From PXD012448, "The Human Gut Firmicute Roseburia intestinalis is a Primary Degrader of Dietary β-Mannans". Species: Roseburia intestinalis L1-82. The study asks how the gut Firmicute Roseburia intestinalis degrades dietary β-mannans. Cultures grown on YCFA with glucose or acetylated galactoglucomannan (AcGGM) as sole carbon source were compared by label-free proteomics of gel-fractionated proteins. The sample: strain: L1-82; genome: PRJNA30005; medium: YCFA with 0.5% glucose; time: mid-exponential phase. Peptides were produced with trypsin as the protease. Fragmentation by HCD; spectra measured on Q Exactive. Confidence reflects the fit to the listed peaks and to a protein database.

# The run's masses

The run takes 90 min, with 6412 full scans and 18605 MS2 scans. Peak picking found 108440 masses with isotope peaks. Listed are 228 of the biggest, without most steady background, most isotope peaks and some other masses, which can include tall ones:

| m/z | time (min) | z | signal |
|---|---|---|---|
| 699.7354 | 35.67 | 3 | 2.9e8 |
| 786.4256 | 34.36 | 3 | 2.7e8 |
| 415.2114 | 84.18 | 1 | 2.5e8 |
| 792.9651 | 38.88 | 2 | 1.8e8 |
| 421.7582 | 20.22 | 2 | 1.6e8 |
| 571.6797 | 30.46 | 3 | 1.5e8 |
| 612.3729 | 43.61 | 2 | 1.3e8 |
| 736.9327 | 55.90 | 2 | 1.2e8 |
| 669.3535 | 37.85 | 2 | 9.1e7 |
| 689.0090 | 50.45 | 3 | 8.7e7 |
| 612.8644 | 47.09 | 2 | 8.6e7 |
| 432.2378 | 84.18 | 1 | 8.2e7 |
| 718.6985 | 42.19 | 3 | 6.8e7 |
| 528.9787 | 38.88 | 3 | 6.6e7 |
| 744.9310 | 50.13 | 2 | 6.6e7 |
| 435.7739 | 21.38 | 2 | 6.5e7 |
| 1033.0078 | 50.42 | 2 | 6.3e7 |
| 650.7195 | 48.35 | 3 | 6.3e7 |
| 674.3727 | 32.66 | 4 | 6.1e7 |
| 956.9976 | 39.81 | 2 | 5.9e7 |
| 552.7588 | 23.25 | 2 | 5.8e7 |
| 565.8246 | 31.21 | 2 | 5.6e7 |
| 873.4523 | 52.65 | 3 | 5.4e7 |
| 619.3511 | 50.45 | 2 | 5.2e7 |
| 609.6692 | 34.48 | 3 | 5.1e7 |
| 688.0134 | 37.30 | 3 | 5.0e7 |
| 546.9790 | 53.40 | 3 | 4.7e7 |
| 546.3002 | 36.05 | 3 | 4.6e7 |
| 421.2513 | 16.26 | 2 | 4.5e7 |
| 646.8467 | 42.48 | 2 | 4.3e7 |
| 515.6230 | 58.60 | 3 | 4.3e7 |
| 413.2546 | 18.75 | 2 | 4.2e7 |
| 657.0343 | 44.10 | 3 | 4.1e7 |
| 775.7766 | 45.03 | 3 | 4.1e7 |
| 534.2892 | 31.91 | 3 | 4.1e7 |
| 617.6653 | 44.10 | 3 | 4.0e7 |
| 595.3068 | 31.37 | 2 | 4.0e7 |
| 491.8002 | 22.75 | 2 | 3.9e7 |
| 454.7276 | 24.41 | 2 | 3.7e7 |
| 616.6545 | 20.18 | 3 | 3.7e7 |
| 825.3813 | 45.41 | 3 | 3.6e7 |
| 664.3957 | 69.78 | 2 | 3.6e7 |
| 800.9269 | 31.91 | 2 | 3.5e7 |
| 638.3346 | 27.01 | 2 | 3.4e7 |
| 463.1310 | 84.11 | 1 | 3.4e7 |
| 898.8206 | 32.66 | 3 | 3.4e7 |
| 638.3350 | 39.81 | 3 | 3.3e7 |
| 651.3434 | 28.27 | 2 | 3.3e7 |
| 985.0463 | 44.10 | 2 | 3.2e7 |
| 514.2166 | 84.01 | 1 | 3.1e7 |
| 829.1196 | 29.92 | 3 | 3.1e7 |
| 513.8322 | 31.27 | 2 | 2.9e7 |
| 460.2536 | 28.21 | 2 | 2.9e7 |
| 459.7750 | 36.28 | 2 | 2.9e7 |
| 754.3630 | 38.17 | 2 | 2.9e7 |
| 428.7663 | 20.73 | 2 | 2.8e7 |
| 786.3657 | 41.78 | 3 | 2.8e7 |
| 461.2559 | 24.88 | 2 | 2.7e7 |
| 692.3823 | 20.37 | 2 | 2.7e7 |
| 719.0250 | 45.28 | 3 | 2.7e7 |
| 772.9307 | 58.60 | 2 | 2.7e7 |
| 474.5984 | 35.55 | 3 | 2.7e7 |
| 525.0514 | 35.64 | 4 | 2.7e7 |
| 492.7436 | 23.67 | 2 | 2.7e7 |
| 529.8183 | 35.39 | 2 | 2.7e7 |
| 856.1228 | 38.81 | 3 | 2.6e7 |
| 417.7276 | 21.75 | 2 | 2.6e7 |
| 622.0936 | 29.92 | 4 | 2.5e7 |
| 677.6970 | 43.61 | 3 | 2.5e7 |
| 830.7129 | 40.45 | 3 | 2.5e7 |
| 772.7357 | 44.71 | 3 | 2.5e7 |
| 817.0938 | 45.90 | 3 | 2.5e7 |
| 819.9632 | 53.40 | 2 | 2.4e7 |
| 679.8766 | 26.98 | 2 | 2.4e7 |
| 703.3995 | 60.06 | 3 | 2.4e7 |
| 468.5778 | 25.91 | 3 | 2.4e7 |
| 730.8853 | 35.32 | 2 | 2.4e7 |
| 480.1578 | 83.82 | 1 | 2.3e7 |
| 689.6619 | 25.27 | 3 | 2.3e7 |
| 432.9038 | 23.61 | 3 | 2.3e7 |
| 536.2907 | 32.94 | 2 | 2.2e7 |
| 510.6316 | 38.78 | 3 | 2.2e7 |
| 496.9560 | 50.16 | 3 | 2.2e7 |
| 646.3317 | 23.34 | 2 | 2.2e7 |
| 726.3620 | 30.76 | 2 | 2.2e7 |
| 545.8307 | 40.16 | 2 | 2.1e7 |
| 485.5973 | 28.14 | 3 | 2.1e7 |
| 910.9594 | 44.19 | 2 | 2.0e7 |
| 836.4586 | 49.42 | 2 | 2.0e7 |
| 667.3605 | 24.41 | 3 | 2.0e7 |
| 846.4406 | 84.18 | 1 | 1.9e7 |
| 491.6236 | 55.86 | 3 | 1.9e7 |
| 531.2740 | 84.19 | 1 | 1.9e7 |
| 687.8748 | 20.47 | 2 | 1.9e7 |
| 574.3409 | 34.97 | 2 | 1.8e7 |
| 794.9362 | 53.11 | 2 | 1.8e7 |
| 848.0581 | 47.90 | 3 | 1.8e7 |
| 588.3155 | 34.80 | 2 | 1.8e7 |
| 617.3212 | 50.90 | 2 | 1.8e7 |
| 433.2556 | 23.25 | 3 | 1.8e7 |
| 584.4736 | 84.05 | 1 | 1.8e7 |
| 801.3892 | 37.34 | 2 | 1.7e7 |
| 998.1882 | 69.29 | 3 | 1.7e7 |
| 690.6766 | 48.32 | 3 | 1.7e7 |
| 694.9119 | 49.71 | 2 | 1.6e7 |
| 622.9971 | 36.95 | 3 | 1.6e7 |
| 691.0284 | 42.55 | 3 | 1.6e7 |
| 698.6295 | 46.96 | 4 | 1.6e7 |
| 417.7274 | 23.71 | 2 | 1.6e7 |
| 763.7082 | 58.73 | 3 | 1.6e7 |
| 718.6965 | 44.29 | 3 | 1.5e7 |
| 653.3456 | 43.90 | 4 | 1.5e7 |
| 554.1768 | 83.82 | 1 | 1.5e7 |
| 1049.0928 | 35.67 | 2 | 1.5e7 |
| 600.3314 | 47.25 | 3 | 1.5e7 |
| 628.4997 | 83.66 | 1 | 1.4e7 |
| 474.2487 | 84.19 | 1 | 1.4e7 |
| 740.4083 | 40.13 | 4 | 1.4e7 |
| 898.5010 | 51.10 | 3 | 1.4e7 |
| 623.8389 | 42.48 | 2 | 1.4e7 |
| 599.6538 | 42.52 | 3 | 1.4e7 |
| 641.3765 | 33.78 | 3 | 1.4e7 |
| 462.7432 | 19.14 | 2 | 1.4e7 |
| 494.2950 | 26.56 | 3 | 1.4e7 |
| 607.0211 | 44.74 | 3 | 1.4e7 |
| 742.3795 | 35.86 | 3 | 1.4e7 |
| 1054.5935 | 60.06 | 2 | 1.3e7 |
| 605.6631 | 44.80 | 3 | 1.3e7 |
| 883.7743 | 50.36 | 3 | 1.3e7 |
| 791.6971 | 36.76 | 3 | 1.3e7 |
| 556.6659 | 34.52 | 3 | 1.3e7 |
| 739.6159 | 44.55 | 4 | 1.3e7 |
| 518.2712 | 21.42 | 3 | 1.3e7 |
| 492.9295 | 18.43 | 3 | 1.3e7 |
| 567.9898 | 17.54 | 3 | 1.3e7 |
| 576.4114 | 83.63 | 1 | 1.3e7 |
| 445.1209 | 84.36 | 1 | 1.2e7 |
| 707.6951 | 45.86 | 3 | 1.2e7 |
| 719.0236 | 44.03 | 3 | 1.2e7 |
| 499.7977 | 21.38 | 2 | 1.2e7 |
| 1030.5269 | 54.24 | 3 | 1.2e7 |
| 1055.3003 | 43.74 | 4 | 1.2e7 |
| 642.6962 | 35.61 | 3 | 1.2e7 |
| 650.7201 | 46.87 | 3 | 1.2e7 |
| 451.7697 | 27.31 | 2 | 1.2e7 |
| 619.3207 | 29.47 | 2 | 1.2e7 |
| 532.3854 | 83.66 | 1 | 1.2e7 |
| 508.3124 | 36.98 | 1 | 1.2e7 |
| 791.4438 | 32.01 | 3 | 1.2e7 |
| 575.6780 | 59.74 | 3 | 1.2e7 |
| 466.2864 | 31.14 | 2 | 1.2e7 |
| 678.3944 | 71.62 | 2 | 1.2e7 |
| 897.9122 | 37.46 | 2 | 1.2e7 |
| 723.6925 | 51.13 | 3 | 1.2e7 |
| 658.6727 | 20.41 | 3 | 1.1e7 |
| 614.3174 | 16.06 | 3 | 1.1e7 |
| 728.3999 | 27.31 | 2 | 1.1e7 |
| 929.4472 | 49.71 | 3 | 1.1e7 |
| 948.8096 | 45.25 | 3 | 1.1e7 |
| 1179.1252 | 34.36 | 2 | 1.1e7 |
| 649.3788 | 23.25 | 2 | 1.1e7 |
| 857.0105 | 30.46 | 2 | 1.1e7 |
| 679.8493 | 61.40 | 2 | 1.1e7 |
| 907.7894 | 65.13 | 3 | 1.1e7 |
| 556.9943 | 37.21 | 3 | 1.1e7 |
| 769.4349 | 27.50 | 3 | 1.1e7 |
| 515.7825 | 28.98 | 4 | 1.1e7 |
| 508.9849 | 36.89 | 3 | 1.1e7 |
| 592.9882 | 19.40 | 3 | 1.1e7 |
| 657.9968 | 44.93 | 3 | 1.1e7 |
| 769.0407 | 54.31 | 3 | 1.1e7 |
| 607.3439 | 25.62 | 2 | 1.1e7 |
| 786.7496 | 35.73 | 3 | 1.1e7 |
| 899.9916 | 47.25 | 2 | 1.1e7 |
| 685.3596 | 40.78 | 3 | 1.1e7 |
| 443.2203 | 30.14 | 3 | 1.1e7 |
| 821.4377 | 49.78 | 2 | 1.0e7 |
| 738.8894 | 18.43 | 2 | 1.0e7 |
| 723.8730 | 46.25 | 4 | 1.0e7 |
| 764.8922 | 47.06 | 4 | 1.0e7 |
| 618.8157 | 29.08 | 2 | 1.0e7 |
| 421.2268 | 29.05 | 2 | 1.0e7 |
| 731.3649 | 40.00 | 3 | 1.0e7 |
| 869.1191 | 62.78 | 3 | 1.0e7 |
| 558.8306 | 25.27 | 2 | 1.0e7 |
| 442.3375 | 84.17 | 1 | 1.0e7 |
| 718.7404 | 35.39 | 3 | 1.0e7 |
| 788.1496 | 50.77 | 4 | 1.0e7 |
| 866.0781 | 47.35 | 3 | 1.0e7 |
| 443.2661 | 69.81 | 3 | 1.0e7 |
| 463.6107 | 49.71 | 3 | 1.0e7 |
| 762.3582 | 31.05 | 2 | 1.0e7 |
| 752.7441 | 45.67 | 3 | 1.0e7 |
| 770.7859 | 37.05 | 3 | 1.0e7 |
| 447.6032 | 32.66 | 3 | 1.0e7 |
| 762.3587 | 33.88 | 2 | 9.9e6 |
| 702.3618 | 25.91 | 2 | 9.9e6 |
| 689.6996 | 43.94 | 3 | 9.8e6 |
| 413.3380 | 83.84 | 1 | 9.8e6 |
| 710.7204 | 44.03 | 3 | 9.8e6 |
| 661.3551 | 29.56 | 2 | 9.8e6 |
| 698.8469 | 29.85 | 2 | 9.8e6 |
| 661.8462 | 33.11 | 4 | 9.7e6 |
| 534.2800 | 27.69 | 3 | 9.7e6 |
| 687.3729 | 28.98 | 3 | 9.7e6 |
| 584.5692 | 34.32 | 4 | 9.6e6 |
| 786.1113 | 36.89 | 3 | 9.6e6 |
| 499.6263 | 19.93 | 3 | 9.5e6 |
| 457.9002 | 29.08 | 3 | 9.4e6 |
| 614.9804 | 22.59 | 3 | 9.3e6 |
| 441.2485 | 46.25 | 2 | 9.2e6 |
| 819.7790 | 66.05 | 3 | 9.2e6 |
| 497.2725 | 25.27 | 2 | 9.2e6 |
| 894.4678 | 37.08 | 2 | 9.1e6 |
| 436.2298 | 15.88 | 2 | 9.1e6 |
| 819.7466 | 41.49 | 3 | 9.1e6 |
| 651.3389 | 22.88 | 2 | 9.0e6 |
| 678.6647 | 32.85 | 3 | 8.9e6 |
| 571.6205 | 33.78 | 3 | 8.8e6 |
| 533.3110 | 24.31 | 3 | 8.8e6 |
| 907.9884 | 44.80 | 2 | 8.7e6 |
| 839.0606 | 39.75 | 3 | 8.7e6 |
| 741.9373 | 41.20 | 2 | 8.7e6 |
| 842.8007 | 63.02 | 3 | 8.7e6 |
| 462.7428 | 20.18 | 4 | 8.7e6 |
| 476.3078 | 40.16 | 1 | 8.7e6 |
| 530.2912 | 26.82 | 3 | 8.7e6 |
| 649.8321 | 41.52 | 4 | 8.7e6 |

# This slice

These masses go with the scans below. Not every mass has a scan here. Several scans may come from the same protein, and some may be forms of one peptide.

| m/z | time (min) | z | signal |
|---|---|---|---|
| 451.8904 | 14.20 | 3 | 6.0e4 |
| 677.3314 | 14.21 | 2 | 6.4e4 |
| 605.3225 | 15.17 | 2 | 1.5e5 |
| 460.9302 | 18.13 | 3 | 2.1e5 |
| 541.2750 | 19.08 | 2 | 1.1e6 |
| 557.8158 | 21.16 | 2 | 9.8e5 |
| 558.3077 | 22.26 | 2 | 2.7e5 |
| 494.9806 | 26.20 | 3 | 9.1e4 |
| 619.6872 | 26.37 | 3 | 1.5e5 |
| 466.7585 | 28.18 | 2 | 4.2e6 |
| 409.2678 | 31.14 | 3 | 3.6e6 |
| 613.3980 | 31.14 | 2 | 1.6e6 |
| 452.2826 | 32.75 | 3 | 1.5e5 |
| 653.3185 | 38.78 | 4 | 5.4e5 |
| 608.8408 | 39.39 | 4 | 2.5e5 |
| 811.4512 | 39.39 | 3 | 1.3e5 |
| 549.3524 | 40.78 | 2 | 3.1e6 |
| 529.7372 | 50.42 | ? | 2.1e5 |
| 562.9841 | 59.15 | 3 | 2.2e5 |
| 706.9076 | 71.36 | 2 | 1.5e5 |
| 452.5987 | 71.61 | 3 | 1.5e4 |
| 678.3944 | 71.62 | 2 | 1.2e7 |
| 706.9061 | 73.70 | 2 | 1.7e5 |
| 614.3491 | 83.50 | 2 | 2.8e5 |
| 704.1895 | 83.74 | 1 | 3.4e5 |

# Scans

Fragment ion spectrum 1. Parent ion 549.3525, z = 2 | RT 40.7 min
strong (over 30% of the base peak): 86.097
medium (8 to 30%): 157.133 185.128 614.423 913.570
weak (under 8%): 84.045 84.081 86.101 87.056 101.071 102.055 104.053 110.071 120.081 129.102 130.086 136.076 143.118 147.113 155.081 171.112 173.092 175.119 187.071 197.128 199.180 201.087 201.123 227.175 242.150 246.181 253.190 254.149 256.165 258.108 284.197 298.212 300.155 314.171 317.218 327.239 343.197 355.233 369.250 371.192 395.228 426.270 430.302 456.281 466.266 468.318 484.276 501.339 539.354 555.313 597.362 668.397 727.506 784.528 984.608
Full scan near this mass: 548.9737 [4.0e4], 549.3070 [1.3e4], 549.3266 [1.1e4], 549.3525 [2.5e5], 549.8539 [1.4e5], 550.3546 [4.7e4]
Best hit: IAEGIIALAVK, probability 0.99
Protein: Large ribosomal subunit protein bL17 (rplQ, C7GCX2)
Fragment ions: [(84.045, "imm. E-H2O"), (84.081, "imm. K-NH3"), (86.097, "imm. L/I"), (102.055, "imm. E"), (129.102, "y1-H2O"), (130.086, "y1-NH3"), (143.118, "int(GI-CO)"), (147.113, "y1"), (157.133, "a2"), (171.112, "int(GI)"), (173.092, "int(AE-CO)"), (185.128, "b2"), (187.071, "int(EG)"), (199.180, "int(II-CO)"), (201.087, "int(AE)"), (227.175, "int(II)"), (246.181, "y2"), (256.165, "int(ALA)"), (258.108, "int(AEG)"), (284.197, "int(GII)"), (298.212, "int(IIA)"), (300.155, "int(EGI)"), (314.171, "b3"), (317.218, "y3"), (343.197, "a4"), (355.233, "int(GIIA)"), (369.250, "int(IALA)"), (371.192, "b4"), (430.302, "y4"), (456.281, "a5"), (466.266, "b5-H2O"), (484.276, "b5"), (501.339, "y5"), (597.362, "b6"), (614.423, "y6"), (668.397, "b7"), (727.506, "y7"), (784.528, "y8"), (913.570, "y9"), (984.608, "y10")]

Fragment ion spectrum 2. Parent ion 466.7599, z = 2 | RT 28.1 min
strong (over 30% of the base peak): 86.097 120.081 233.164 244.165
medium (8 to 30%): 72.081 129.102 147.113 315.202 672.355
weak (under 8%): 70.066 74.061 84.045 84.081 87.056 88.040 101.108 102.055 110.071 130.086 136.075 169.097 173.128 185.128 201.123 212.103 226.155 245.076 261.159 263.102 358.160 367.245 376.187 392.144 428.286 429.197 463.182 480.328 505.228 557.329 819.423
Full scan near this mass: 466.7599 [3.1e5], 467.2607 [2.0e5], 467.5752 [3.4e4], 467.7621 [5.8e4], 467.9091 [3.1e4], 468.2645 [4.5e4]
Best hit: LFDEIAPK, probability 0.99
Protein: Large ribosomal subunit protein bL17 (rplQ, C7GCX2)
Fragment ions: [(70.066, "imm. P"), (84.045, "imm. E-H2O"), (84.081, "imm. K-NH3"), (86.097, "imm. L/I"), (88.040, "imm. D"), (101.108, "imm. K"), (102.055, "imm. E"), (120.081, "imm. F"), (129.102, "y1-H2O"), (130.086, "y1-NH3"), (147.113, "y1"), (169.097, "int(AP)"), (185.128, "int(IA)"), (226.155, "y2-H2O"), (233.164, "a2"), (244.165, "y2"), (245.076, "int(DE)"), (261.159, "b2"), (263.102, "int(FD)"), (315.202, "y3"), (358.160, "int(DEI)"), (376.187, "b3"), (392.144, "int(FDE)"), (428.286, "y4"), (429.197, "int(DEIA)"), (505.228, "b4"), (557.329, "y5"), (672.355, "y6"), (819.423, "y7")]

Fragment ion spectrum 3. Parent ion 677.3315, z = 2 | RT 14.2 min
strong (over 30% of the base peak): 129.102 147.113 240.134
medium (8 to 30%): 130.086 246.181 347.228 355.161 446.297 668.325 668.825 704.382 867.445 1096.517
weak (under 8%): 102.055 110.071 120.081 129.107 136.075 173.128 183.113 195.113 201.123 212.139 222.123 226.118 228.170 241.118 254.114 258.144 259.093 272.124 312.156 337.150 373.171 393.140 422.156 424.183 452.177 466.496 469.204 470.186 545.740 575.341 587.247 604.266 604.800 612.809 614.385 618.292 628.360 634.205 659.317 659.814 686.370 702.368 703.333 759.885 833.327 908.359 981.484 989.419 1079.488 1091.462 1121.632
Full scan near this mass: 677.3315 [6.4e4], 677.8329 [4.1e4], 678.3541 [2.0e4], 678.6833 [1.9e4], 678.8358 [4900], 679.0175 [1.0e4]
Best hit: EKDNYEEVTVK, probability 0.99
Protein: Large ribosomal subunit protein bL17 (rplQ, C7GCX2)
Fragment ions: [(102.055, "a1"), (129.102, "y1-H2O"), (130.086, "y1-NH3"), (136.075, "imm. Y"), (147.113, "y1"), (173.128, "int(VT-CO)"), (183.113, "int(VT-H2O)"), (201.123, "int(VT)"), (228.170, "y2-H2O"), (240.134, "b2-H2O"), (241.118, "b2-NH3"), (246.181, "y2"), (258.144, "b2"), (259.093, "int(EE)"), (347.228, "y3"), (355.161, "b3-H2O"), (373.171, "b3"), (393.140, "int(DNY)"), (422.156, "int(YEE)"), (446.297, "y4"), (469.204, "b4-H2O"), (470.186, "b4-NH3"), (545.740, "b9-H2O++"), (575.341, "y5"), (612.809, "y10++"), (668.325, "p-H2O++"), (668.825, "p-H2O++ isotope"), (686.370, "y6-H2O"), (704.382, "y6"), (867.445, "y7"), (908.359, "b7"), (981.484, "y8"), (989.419, "b8-H2O"), (1079.488, "y9-NH3"), (1096.517, "y9")]

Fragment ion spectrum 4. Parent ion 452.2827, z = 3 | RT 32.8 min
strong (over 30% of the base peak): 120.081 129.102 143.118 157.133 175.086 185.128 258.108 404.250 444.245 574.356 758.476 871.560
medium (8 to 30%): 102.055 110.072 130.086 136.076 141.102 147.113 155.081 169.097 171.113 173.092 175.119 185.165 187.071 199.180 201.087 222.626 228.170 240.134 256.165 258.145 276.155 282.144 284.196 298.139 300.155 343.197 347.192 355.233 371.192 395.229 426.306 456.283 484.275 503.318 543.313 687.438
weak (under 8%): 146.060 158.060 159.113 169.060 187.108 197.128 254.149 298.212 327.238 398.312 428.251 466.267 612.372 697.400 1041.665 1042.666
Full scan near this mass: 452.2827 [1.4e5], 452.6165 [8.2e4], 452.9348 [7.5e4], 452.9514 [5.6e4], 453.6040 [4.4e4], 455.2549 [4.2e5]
Compared with scan 1, the neutral mass is about 257.14 Da heavier. Recurring here: scan 1's b2, b4, b5 and y1. Moved by the same mass: that scan's y2 to 503.318 (y4 here), y3 to 574.356 (y5 here), y4 to 687.438 (y6 here), y5 to 758.476 (y7 here), y6 to 871.560 (y8 here).
Best hit: IAEGIIALAVKEK, probability 0.99
Protein: Large ribosomal subunit protein bL17 (rplQ, C7GCX2)
Fragment ions: [(102.055, "imm. E"), (129.102, "y1-H2O"), (130.086, "y1-NH3"), (147.113, "y1"), (157.133, "a2"), (185.128, "b2"), (256.165, "int(ALA)"), (258.108, "int(AEG)"), (258.145, "y2-H2O"), (276.155, "y2"), (282.144, "int(EGI-H2O)"), (284.196, "int(GII)"), (298.212, "int(IIA)"), (300.155, "int(EGI)"), (343.197, "a4"), (355.233, "int(GIIA)"), (371.192, "b4"), (404.250, "y3"), (428.251, "int(AVKE)"), (456.283, "a5"), (466.267, "b5-H2O"), (484.275, "b5"), (503.318, "y4"), (574.356, "y5"), (612.372, "y12-H2O++"), (687.438, "y6"), (758.476, "y7"), (871.560, "y8"), (1041.665, "y10"), (1042.666, "y10 isotope")]

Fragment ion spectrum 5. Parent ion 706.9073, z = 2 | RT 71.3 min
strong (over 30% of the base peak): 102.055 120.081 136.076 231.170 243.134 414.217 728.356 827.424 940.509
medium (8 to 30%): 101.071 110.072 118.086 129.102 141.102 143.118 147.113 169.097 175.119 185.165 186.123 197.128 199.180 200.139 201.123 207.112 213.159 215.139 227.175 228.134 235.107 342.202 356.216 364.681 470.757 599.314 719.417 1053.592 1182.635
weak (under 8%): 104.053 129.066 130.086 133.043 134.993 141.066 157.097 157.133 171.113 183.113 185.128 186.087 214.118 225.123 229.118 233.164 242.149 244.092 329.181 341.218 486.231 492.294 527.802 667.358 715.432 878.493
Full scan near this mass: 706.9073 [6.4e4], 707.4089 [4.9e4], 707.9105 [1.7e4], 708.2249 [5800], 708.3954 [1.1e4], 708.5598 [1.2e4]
Best hit: K(cam)GDGALEVLLELV, probability 0.30; (cam)-KGDGALEVLLELV, probability 0.25; KGD(cam)GALEVLLELV, probability 0.10
The peaks do not settle the modification site.
Protein: Large ribosomal subunit protein bL17 (rplQ, C7GCX2), if the peptide is right
Fragment ions, taking the likeliest candidate: [(102.055, "imm. E"), (118.086, "y1"), (213.159, "y2-H2O"), (231.170, "y2"), (242.149, "int(GAL)"), (244.092, "int(DGA)"), (342.202, "y3-H2O"), (356.216, "int(LLE)"), (364.681, "b7++"), (414.217, "b8++"), (470.757, "b9++"), (486.231, "b5"), (599.314, "b6"), (728.356, "b7"), (827.424, "b8"), (940.509, "b9"), (1053.592, "b10"), (1182.635, "b11")]

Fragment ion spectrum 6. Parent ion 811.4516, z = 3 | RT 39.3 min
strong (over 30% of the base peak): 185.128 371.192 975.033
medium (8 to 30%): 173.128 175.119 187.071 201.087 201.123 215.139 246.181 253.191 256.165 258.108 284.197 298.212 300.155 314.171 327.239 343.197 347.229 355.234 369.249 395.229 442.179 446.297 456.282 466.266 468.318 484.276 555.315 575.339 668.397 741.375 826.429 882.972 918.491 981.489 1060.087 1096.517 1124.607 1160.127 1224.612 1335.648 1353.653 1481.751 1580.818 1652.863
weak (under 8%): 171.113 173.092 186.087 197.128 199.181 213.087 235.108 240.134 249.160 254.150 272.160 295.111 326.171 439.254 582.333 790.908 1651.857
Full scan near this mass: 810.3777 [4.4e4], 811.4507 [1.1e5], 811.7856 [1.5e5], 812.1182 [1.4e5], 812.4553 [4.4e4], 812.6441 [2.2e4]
Compared with scan 4, the neutral mass is about 1077.51 Da heavier. Recurring here: scan 4's b2, b4 and b5. Moved by the same mass: that scan's y1 to 1224.612 (y10 here), y2 to 1353.653 (y11 here), y3 to 1481.751 (y12 here), y4 to 1580.818 (y13 here), y5 to 1651.857 (y14 here).
Best hit: IAEGIIALAVKEKDNYEEVTVK, probability 0.99
Protein: Large ribosomal subunit protein bL17 (rplQ, C7GCX2)
Fragment ions: [(171.113, "int(GI)"), (173.092, "int(AE-CO)"), (173.128, "int(VT-CO)"), (185.128, "b2"), (187.071, "int(EG)"), (201.087, "int(AE)"), (201.123, "int(VT)"), (215.139, "y4-NH3++"), (246.181, "y2"), (256.165, "int(ALA)"), (258.108, "int(AEG)"), (284.197, "int(GII)"), (298.212, "int(IIA)"), (300.155, "int(EGI)"), (314.171, "b3"), (343.197, "a4"), (347.229, "y3"), (355.234, "int(GIIA)"), (369.249, "int(IALA)"), (371.192, "b4"), (446.297, "y4"), (456.282, "a5"), (466.266, "b5-H2O"), (484.276, "b5"), (575.339, "y5"), (668.397, "b7"), (741.375, "y12++"), (790.908, "y13++"), (826.429, "y14++"), (882.972, "y15++"), (918.491, "y16++"), (975.033, "y17++"), (981.489, "y8"), (1060.087, "y19++"), (1096.517, "y9"), (1124.607, "y20++"), (1160.127, "y21++"), (1224.612, "y10"), (1335.648, "y11-H2O"), (1353.653, "y11"), (1481.751, "y12"), (1580.818, "y13"), (1651.857, "y14"), (1652.863, "y14 isotope")]

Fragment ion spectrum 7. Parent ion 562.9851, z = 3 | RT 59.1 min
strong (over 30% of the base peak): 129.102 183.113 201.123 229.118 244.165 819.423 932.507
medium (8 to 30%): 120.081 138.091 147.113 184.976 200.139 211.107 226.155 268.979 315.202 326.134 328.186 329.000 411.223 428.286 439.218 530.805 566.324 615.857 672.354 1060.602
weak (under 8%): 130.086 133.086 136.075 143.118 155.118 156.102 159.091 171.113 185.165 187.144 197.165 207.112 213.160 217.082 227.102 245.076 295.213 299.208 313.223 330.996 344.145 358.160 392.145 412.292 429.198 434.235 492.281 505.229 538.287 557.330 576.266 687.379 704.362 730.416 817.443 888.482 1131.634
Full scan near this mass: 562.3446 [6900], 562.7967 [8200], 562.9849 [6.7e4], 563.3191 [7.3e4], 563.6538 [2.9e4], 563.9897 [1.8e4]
Relative to scan 2, this peptide measures about 754.43 Da heavier. Shared peaks include that scan's y1, y2, y3, y4, y5, y6 and y7.
Best hit: EVDLVAKLFDEIAPK, probability 0.99
Protein: Large ribosomal subunit protein bL17 (rplQ, C7GCX2)
Fragment ions: [(120.081, "imm. F"), (129.102, "y1-H2O"), (130.086, "y1-NH3"), (143.118, "int(VA-CO)"), (147.113, "y1"), (171.113, "int(VA)"), (185.165, "int(LV-CO)"), (200.139, "int(AK)"), (201.123, "a2"), (211.107, "b2-H2O"), (213.160, "int(LV)"), (217.082, "int(DE-CO)"), (226.155, "y2-H2O"), (229.118, "b2"), (244.165, "y2"), (245.076, "int(DE)"), (299.208, "int(VAK)"), (313.223, "int(AKL)"), (315.202, "y3"), (326.134, "b3-H2O"), (328.186, "int(VDL)"), (344.145, "b3"), (358.160, "int(DEI)"), (392.145, "int(FDE)"), (411.223, "int(EIAP)"), (412.292, "int(LVAK)"), (428.286, "y4"), (429.198, "int(DEIA)"), (439.218, "b4-H2O"), (505.229, "int(LFDE)"), (530.805, "y9++"), (538.287, "b5-H2O"), (557.330, "y5"), (566.324, "y10++"), (615.857, "y11++"), (672.354, "y6"), (819.423, "y7"), (932.507, "y8"), (1060.602, "y9"), (1131.634, "y10")]

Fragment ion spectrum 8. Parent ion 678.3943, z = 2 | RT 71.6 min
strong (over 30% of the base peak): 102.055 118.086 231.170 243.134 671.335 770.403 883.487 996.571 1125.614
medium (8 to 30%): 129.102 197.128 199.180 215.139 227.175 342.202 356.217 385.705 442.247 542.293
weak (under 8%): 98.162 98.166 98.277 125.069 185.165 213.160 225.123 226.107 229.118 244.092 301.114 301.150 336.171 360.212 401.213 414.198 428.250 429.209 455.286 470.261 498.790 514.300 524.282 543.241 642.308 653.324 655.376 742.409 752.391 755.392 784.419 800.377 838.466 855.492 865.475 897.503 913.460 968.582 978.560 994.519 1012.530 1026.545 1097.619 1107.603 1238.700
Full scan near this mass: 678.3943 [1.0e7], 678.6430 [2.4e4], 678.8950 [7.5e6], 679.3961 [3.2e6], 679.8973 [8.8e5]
Best hit: KGDGALEVLLELV, probability 0.99
Protein: Large ribosomal subunit protein bL17 (rplQ, C7GCX2)
Fragment ions: [(102.055, "imm. E"), (118.086, "y1"), (199.180, "int(LL-CO)"), (213.160, "y2-H2O"), (215.139, "int(LE-CO)"), (225.123, "int(LE-H2O)"), (227.175, "int(LL)"), (229.118, "int(EV)"), (231.170, "y2"), (243.134, "int(LE)"), (244.092, "int(DGA)"), (301.114, "int(GDGA)"), (301.150, "b3"), (336.171, "b7++"), (342.202, "y3-H2O"), (356.217, "int(LLE)"), (360.212, "y3"), (385.705, "b8++"), (401.213, "a5"), (429.209, "b5"), (442.247, "b9++"), (455.286, "y4-H2O"), (498.790, "b10++"), (514.300, "a6"), (524.282, "b6-H2O"), (542.293, "b6"), (653.324, "b7-H2O"), (671.335, "b7"), (742.409, "a8"), (752.391, "b8-H2O"), (770.403, "b8"), (855.492, "a9"), (865.475, "b9-H2O"), (883.487, "b9"), (968.582, "a10"), (978.560, "b10-H2O"), (996.571, "b10"), (1097.619, "a11"), (1107.603, "b11-H2O"), (1125.614, "b11"), (1238.700, "b12")]

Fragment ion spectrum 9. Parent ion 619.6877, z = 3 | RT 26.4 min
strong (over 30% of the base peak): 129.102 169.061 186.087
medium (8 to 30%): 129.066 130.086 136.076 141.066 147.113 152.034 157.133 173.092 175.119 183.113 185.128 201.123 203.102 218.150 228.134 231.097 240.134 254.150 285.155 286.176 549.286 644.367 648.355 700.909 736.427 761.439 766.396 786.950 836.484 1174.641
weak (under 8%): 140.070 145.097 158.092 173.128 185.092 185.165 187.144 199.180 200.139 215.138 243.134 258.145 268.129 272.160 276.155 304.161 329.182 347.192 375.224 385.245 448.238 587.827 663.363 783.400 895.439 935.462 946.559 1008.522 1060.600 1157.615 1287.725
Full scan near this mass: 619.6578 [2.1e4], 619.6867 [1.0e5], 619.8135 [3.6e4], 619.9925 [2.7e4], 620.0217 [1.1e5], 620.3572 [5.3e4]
Best hit: GQVTALLNNGKIVTTEAK, probability 0.99
Protein: Large ribosomal subunit protein bL17 (rplQ, C7GCX2)
Fragment ions: [(129.102, "y1-H2O"), (130.086, "y1-NH3"), (145.097, "int(TA-CO)"), (147.113, "y1"), (157.133, "int(AL-CO)"), (158.092, "a2"), (169.061, "b2-NH3"), (173.092, "int(TA)"), (185.092, "int(TT-H2O)"), (185.128, "int(AL)"), (186.087, "b2"), (200.139, "y2-H2O"), (201.123, "y2-NH3"), (203.102, "int(TT)"), (218.150, "y2"), (228.134, "int(QV)"), (231.097, "int(TE)"), (254.150, "int(VTA-H2O)"), (268.129, "b3-NH3"), (272.160, "int(VTA)"), (285.155, "b3"), (286.176, "int(TAL)"), (329.182, "y3-H2O"), (347.192, "y3"), (385.245, "int(VTAL)"), (448.238, "y4"), (549.286, "y5"), (587.827, "y11++"), (644.367, "y12++"), (648.355, "y6"), (700.909, "y13++"), (736.427, "y14++"), (761.439, "y7"), (786.950, "y15++"), (836.484, "y16++"), (946.559, "y9"), (1060.600, "y10"), (1157.615, "y11-NH3"), (1174.641, "y11"), (1287.725, "y12")]

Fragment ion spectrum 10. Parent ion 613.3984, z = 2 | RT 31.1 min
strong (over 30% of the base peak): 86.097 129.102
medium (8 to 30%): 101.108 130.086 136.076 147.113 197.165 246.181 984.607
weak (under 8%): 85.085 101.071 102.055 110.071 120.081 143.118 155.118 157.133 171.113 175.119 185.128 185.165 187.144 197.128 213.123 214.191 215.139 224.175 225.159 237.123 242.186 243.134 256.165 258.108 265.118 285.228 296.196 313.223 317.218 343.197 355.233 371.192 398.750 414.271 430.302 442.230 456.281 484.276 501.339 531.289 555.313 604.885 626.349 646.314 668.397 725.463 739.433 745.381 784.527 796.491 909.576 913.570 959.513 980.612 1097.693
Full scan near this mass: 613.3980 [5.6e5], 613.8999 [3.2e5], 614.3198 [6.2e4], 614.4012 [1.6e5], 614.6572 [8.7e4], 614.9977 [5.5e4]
Against scan 1, this peptide measures about 128.09 Da heavier. The peaks in common include scan 1's y1, y2, y3, y4, y5, y8, y9 and y10. Moved by the same mass: scan 1's b2 to 313.223 (b3 here), b7 to 796.491 (b8 here).
Best hit: KIAEGIIALAVK, probability 0.99
Protein: Large ribosomal subunit protein bL17 (rplQ, C7GCX2)
Fragment ions: [(86.097, "imm. L/I"), (101.108, "a1"), (102.055, "imm. E"), (129.102, "y1-H2O"), (130.086, "y1-NH3"), (143.118, "int(GI-CO)"), (147.113, "y1"), (157.133, "int(IA-CO)"), (171.113, "int(GI)"), (185.128, "int(IA)"), (214.191, "a2"), (224.175, "b2-H2O"), (225.159, "b2-NH3"), (242.186, "b2"), (246.181, "y2"), (256.165, "int(ALA)"), (258.108, "int(AEG)"), (285.228, "a3"), (296.196, "b3-NH3"), (313.223, "b3"), (317.218, "y3"), (355.233, "int(GIIA)"), (371.192, "int(IAEG)"), (398.750, "b8++"), (430.302, "y4"), (501.339, "y5"), (604.885, "p-NH3++"), (784.527, "y8"), (796.491, "b8"), (909.576, "b9"), (913.570, "y9"), (980.612, "b10"), (984.607, "y10"), (1097.693, "y11")]

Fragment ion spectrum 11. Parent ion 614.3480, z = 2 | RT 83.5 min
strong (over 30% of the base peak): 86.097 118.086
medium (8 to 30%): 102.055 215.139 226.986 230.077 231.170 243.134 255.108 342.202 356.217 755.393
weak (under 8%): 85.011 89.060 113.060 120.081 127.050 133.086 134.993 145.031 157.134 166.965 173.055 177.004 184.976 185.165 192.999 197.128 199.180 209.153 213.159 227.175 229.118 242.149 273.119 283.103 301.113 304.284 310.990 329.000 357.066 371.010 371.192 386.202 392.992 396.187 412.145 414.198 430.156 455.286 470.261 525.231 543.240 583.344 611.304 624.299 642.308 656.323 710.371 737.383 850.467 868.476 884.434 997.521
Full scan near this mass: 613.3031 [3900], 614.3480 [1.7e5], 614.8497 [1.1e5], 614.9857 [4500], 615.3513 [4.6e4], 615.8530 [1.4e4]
Compared with scan 8, this peptide measures about 128.09 Da lighter. Shared peaks include scan 8's y1 and y2. Moved by the same mass: that scan's b3 to 173.055 (b2 here), b5 to 301.113 (b4 here), b6 to 414.198 (b5 here), b7 to 543.240 (b6 here), b8 to 642.308 (b7 here).
Best hit: GDGALEVLLELV, probability 0.99
Protein: Large ribosomal subunit protein bL17 (rplQ, C7GCX2)
Fragment ions: [(86.097, "imm. L/I"), (102.055, "imm. E"), (118.086, "y1"), (173.055, "b2"), (199.180, "int(LL-CO)"), (213.159, "y2-H2O"), (215.139, "int(LE-CO)"), (227.175, "int(LL)"), (229.118, "int(EV)"), (230.077, "b3"), (231.170, "y2"), (242.149, "int(GAL)"), (243.134, "int(LE)"), (273.119, "a4"), (283.103, "b4-H2O"), (301.113, "b4"), (342.202, "y3-H2O"), (356.217, "int(LLE)"), (371.192, "int(GALE)"), (386.202, "a5"), (396.187, "b5-H2O"), (414.198, "b5"), (455.286, "y4-H2O"), (525.231, "b6-H2O"), (543.240, "b6"), (624.299, "b7-H2O"), (642.308, "b7"), (737.383, "b8-H2O"), (755.393, "b8"), (850.467, "b9-H2O"), (868.476, "b9"), (997.521, "b10")]

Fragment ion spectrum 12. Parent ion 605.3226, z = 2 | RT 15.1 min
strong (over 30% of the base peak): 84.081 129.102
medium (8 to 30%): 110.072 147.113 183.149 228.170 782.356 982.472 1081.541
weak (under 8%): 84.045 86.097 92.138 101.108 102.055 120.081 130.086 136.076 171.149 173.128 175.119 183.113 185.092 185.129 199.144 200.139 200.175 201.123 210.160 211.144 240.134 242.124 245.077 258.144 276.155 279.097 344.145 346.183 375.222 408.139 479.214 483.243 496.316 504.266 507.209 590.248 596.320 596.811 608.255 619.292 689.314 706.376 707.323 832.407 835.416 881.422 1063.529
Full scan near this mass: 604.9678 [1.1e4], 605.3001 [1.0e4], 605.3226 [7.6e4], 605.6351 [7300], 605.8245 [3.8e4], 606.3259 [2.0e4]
Best hit: KVTVYDEVEK, probability 0.99
Protein: Large ribosomal subunit protein bL17 (rplQ, C7GCX2)
Fragment ions: [(84.045, "imm. E-H2O"), (84.081, "imm. K-NH3"), (101.108, "a1"), (102.055, "imm. E"), (129.102, "y1-H2O"), (130.086, "y1-NH3"), (136.076, "imm. Y"), (147.113, "y1"), (200.175, "a2"), (210.160, "b2-H2O"), (211.144, "b2-NH3"), (228.170, "b2"), (258.144, "y2-H2O"), (276.155, "y2"), (344.145, "int(DEV)"), (375.222, "y3"), (408.139, "int(YDE)"), (479.214, "int(TVYD)"), (504.266, "y4"), (507.209, "int(VYDE)"), (596.320, "p-H2O++"), (596.811, "p-NH3++"), (619.292, "y5"), (706.376, "b6"), (782.356, "y6"), (835.416, "b7"), (881.422, "y7"), (982.472, "y8"), (1063.529, "b9"), (1081.541, "y9")]

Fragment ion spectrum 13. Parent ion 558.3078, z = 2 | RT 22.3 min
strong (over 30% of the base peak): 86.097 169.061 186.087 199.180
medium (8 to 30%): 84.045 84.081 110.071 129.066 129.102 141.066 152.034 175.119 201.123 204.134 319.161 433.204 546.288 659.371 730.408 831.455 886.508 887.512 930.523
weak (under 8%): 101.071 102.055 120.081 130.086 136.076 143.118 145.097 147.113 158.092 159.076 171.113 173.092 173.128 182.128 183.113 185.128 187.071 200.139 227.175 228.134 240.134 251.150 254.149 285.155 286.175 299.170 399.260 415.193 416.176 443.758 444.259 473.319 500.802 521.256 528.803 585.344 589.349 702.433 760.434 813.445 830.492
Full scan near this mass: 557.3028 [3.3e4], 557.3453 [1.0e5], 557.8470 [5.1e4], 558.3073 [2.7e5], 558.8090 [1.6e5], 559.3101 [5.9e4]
Relative to scan 9, this peptide measures about 741.44 Da lighter. Shared peaks include that scan's b2, b3 and y1. Moved by the same mass: scan 9's y10 to 319.161 (y3 here), y11 to 433.204 (y4 here), y12 to 546.288 (y5 here).
Best hit: GQVTALLNN(deam)GK, probability 0.99
Protein: Large ribosomal subunit protein bL17 (rplQ, C7GCX2)
Fragment ions: [(84.045, "imm. Q-NH3"), (84.081, "imm. K-NH3"), (86.097, "imm. L/I"), (101.071, "imm. Q"), (129.102, "y1-H2O"), (130.086, "y1-NH3"), (145.097, "int(TA-CO)"), (147.113, "y1"), (158.092, "a2"), (169.061, "b2-NH3"), (173.092, "int(TA)"), (173.128, "int(VT-CO)"), (183.113, "int(VT-H2O)"), (185.128, "int(AL)"), (186.087, "b2"), (199.180, "int(LL-CO)"), (200.139, "int(QV-CO)"), (201.123, "int(VT)"), (204.134, "y2"), (227.175, "int(LL)"), (228.134, "int(QV)"), (285.155, "b3"), (286.175, "int(TAL)"), (319.161, "y3"), (399.260, "int(TALL)"), (415.193, "y4-H2O"), (416.176, "y4-NH3"), (433.204, "y4"), (546.288, "y5"), (659.371, "y6"), (730.408, "y7"), (813.445, "y8-H2O"), (831.455, "y8"), (930.523, "y9")]

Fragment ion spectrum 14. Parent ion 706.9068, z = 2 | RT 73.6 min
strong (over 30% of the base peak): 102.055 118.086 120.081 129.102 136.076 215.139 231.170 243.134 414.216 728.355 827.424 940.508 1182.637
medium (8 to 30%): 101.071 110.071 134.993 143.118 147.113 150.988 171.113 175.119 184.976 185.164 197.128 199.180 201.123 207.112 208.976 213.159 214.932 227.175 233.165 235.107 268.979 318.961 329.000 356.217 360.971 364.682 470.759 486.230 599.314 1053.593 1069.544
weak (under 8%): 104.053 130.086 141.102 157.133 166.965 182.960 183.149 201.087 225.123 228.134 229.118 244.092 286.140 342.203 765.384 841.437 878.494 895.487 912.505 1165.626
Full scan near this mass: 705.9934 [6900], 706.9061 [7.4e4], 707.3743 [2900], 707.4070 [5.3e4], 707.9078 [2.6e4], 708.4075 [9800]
Best hit: KGD(cam)GALEVLLELV, probability 0.50; K(cam)GDGALEVLLELV, probability 0.15; (cam)-KGDGALEVLLELV, probability 0.05
The peaks do not settle the modification site.
Protein: Large ribosomal subunit protein bL17 (rplQ, C7GCX2), if the peptide is right
Fragment ions, taking the likeliest candidate: [(102.055, "imm. E"), (118.086, "y1"), (199.180, "int(LL-CO)"), (201.123, "int(EV-CO)"), (213.159, "y2-H2O"), (215.139, "int(LE-CO)"), (225.123, "int(LE-H2O)"), (227.175, "int(LL)"), (229.118, "int(EV)"), (231.170, "y2"), (243.134, "int(LE)"), (342.203, "y3-H2O"), (356.217, "int(LLE)"), (364.682, "b7++"), (414.216, "b8++"), (470.759, "b9++"), (486.230, "b5"), (599.314, "b6"), (728.355, "b7"), (827.424, "b8"), (940.508, "b9"), (1053.593, "b10"), (1182.637, "b11")]

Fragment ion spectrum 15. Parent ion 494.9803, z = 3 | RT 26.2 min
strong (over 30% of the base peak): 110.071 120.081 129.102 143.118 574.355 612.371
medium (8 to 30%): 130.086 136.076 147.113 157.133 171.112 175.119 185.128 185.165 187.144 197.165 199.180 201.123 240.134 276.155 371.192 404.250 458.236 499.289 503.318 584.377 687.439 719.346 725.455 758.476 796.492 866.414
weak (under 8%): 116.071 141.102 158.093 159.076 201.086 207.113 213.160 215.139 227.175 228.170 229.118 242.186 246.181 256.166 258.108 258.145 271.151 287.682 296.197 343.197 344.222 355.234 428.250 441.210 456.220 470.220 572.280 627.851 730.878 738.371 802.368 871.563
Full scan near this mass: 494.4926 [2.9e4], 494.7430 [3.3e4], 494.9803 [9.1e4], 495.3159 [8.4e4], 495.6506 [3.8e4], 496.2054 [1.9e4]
Compared with scan 4, the neutral mass is about 128.09 Da heavier. Shared peaks include scan 4's y1, y2, y3, y4, y5, y6, y7 and y8. Shifted by that mass: scan 4's b4 to 499.289 (b5 here), b5 to 612.371 (b6 here).
Best hit: KIAEGIIALAVKEK, probability 0.99
Protein: Large ribosomal subunit protein bL17 (rplQ, C7GCX2)
Fragment ions: [(129.102, "y1-H2O"), (130.086, "y1-NH3"), (147.113, "y1"), (242.186, "b2"), (256.166, "int(ALA)"), (258.108, "int(AEG)"), (258.145, "y2-H2O"), (276.155, "y2"), (287.682, "y5++"), (296.197, "b3-NH3"), (344.222, "y6++"), (355.234, "int(GIIA)"), (371.192, "int(IAEG)"), (404.250, "y3"), (428.250, "int(AVKE)"), (499.289, "b5"), (503.318, "y4"), (574.355, "y5"), (584.377, "a6"), (612.371, "b6"), (687.439, "y6"), (725.455, "b7"), (758.476, "y7"), (796.492, "b8"), (871.563, "y8")]

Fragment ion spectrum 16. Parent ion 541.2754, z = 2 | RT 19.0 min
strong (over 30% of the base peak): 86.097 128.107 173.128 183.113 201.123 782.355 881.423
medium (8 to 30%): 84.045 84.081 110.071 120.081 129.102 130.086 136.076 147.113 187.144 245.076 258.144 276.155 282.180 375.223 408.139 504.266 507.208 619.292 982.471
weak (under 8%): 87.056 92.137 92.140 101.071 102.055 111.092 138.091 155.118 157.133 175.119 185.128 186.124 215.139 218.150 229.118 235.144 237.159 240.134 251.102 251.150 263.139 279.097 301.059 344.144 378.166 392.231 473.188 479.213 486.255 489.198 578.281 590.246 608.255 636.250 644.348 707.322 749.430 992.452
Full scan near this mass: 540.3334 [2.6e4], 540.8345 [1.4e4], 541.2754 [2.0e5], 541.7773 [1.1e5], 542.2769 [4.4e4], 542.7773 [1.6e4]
Against scan 12, the neutral mass is about 128.09 Da lighter. Recurring here: that scan's y1, y2, y3, y4, y5, y6, y7 and y8. Moved by the same mass: that scan's b6 to 578.281 (b5 here), b7 to 707.322 (b6 here).
Best hit: VTVYDEVEK, probability 0.99
Protein: Large ribosomal subunit protein bL17 (rplQ, C7GCX2)
Fragment ions: [(84.045, "imm. E-H2O"), (84.081, "imm. K-NH3"), (102.055, "imm. E"), (129.102, "y1-H2O"), (130.086, "y1-NH3"), (136.076, "imm. Y"), (147.113, "y1"), (173.128, "a2"), (183.113, "b2-H2O"), (201.123, "b2"), (229.118, "int(EV)"), (235.144, "int(VY-CO)"), (245.076, "int(DE)"), (251.102, "int(YD-CO)"), (258.144, "y2-H2O"), (263.139, "int(VY)"), (276.155, "y2"), (279.097, "int(YD)"), (282.180, "b3-H2O"), (344.144, "int(DEV)"), (375.223, "y3"), (378.166, "int(VYD)"), (408.139, "int(YDE)"), (473.188, "int(DEVE)"), (479.213, "int(TVYD)"), (486.255, "y4-H2O"), (504.266, "y4"), (507.208, "int(VYDE)"), (578.281, "b5"), (619.292, "y5"), (707.322, "b6"), (782.355, "y6"), (881.423, "y7"), (982.471, "y8")]

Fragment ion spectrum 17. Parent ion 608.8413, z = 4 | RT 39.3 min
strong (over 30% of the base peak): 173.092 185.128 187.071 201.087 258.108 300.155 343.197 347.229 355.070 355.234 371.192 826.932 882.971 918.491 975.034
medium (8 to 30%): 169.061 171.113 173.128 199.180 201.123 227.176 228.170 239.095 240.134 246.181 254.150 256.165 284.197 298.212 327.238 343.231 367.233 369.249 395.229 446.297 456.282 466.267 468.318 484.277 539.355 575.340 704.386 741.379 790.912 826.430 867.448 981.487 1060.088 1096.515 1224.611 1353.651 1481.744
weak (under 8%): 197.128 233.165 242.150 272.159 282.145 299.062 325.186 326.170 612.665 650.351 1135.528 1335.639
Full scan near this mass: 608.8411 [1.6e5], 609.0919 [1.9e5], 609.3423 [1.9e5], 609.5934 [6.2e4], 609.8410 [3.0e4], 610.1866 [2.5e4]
The same neutral mass as scan 6, at another charge and at about the same time. The peaks in common include scan 6's y12, y12++, y13++, y14++, y15++, y16++, y17++ and y19++.
Best hit: IAEGIIALAVKEKDNYEEVTVK, probability 0.99
Protein: Large ribosomal subunit protein bL17 (rplQ, C7GCX2)
Fragment ions: [(169.061, "int(EG-H2O)"), (171.113, "int(GI)"), (173.092, "int(AE-CO)"), (173.128, "int(VT-CO)"), (185.128, "b2"), (187.071, "int(EG)"), (199.180, "int(II-CO)"), (201.087, "int(AE)"), (201.123, "int(VT)"), (227.176, "int(II)"), (228.170, "y2-H2O"), (246.181, "y2"), (256.165, "int(ALA)"), (258.108, "int(AEG)"), (282.145, "int(EGI-H2O)"), (284.197, "int(GII)"), (298.212, "int(IIA)"), (300.155, "int(EGI)"), (343.197, "a4"), (347.229, "y3"), (355.234, "int(GIIA)"), (369.249, "int(IALA)"), (371.192, "b4"), (446.297, "y4"), (456.282, "a5"), (466.267, "b5-H2O"), (484.277, "b5"), (575.340, "y5"), (612.665, "y16+++"), (650.351, "y17+++"), (704.386, "y6"), (741.379, "y12++"), (790.912, "y13++"), (826.430, "y14++"), (826.932, "y14++ isotope"), (867.448, "y7"), (882.971, "y15++"), (918.491, "y16++"), (975.034, "y17++"), (981.487, "y8"), (1060.088, "y19++"), (1096.515, "y9"), (1224.611, "y10"), (1335.639, "y11-H2O"), (1353.651, "y11"), (1481.744, "y12")]

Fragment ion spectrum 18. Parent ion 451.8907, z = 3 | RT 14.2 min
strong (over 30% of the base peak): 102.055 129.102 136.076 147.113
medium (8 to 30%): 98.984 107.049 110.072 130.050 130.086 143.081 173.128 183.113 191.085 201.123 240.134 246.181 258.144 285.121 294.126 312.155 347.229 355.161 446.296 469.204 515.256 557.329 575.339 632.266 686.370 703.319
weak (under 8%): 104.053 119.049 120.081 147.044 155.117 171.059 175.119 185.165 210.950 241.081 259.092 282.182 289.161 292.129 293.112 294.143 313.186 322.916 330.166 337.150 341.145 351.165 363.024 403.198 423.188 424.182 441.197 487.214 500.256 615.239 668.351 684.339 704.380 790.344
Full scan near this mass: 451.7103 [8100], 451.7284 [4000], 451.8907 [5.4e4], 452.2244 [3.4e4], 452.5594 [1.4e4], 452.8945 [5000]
The same neutral mass as scan 3, at another charge and at about the same time. The peaks in common include scan 3's b2, y1, y2, y3, y4, y5 and y6.
Best hit: EKDNYEEVTVK, probability 0.99
Protein: Large ribosomal subunit protein bL17 (rplQ, C7GCX2)
Fragment ions: [(102.055, "a1"), (129.102, "y1-H2O"), (130.086, "y1-NH3"), (136.076, "imm. Y"), (147.113, "y1"), (173.128, "int(VT-CO)"), (183.113, "int(VT-H2O)"), (201.123, "int(VT)"), (240.134, "b2-H2O"), (241.081, "int(EE-H2O)"), (246.181, "y2"), (258.144, "b2"), (259.092, "int(EE)"), (293.112, "int(YE)"), (312.155, "int(EVT-H2O)"), (330.166, "int(EVT)"), (347.229, "y3"), (355.161, "b3-H2O"), (446.296, "y4"), (469.204, "b4-H2O"), (487.214, "b4"), (557.329, "y5-H2O"), (575.339, "y5"), (632.266, "b5-H2O"), (686.370, "y6-H2O"), (704.380, "y6")]

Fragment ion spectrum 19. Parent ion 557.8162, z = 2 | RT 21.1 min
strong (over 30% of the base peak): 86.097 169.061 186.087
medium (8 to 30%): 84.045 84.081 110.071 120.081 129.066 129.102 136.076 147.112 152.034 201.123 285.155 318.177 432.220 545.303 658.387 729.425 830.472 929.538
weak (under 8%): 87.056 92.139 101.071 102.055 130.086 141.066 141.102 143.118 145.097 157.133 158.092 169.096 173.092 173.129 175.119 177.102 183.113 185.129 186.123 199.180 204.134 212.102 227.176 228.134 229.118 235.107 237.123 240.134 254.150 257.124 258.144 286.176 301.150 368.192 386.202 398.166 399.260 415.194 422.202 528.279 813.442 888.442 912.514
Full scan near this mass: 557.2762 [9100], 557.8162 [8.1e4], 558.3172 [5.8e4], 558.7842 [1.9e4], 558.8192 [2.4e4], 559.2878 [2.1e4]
Relative to scan 13, this peptide measures about 0.98 Da lighter. Recurring here: scan 13's b2, b3, y1 and y2. Shifted by that mass: that scan's y3 to 318.177, y4 to 432.220, y5 to 545.303, y6 to 658.387, y7 to 729.425.
Best hit: GQVTALLNNGK, probability 0.99
Protein: Large ribosomal subunit protein bL17 (rplQ, C7GCX2)
Fragment ions: [(84.045, "imm. Q-NH3"), (84.081, "imm. K-NH3"), (86.097, "imm. L/I"), (87.056, "imm. N"), (101.071, "imm. Q"), (129.102, "y1-H2O"), (130.086, "y1-NH3"), (145.097, "int(TA-CO)"), (147.112, "y1"), (157.133, "int(AL-CO)"), (158.092, "a2"), (169.061, "b2-NH3"), (173.092, "int(TA)"), (173.129, "int(VT-CO)"), (183.113, "int(VT-H2O)"), (185.129, "int(AL)"), (186.087, "b2"), (186.123, "y2-H2O"), (199.180, "int(LL-CO)"), (201.123, "int(VT)"), (204.134, "y2"), (227.176, "int(LL)"), (228.134, "int(QV)"), (285.155, "b3"), (286.176, "int(TAL)"), (301.150, "y3-NH3"), (318.177, "y3"), (368.192, "b4-H2O"), (386.202, "b4"), (399.260, "int(TALL)"), (415.194, "y4-NH3"), (432.220, "y4"), (528.279, "y5-NH3"), (545.303, "y5"), (658.387, "y6"), (729.425, "y7"), (813.442, "y8-NH3"), (830.472, "y8"), (912.514, "y9-NH3"), (929.538, "y9")]

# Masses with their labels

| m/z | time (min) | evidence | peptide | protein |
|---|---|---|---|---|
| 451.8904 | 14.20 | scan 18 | EKDNYEEVTVK | rplQ |
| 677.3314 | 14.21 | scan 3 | EKDNYEEVTVK | rplQ |
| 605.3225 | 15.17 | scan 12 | KVTVYDEVEK | rplQ |
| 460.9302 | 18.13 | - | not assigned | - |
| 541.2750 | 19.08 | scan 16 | VTVYDEVEK | rplQ |
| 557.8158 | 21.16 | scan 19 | GQVTALLNNGK | rplQ |
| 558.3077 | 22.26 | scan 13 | GQVTALLNN(deam)GK | rplQ |
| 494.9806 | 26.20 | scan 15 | KIAEGIIALAVKEK | rplQ |
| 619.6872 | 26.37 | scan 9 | GQVTALLNNGKIVTTEAK | rplQ |
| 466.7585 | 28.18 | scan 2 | LFDEIAPK | rplQ |
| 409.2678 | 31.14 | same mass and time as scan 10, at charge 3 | KIAEGIIALAVK | rplQ |
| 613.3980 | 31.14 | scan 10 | KIAEGIIALAVK | rplQ |
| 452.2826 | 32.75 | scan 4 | IAEGIIALAVKEK | rplQ |
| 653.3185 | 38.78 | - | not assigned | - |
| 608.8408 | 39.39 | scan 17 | IAEGIIALAVKEKDNYEEVTVK | rplQ |
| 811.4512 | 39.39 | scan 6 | IAEGIIALAVKEKDNYEEVTVK | rplQ |
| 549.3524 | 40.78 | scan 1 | IAEGIIALAVK | rplQ |
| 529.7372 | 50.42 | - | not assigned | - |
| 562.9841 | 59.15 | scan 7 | EVDLVAKLFDEIAPK | rplQ |
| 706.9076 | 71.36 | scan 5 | K(cam)GDGALEVLLELV (only a guess) | rplQ, if the peptide is right |
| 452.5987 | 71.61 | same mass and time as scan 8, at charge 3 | KGDGALEVLLELV | rplQ |
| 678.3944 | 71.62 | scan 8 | KGDGALEVLLELV | rplQ |
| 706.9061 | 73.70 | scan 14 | KGD(cam)GALEVLLELV (only a guess) | rplQ, if the peptide is right |
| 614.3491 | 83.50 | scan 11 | GDGALEVLLELV | rplQ |
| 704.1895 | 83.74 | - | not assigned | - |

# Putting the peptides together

- Scans 1, 2, 3, 4, 6, 7, 8, 9, 10, 11, 12, 13, 15, 16, 17, 18 and 19: 14 peptides of Large ribosomal subunit protein bL17 (rplQ, C7GCX2). These scans cover residues 20-37, 43-65, 86-95, 134-148 and 166-178 of its 178 residues. Scans 5 and 14 may belong here too.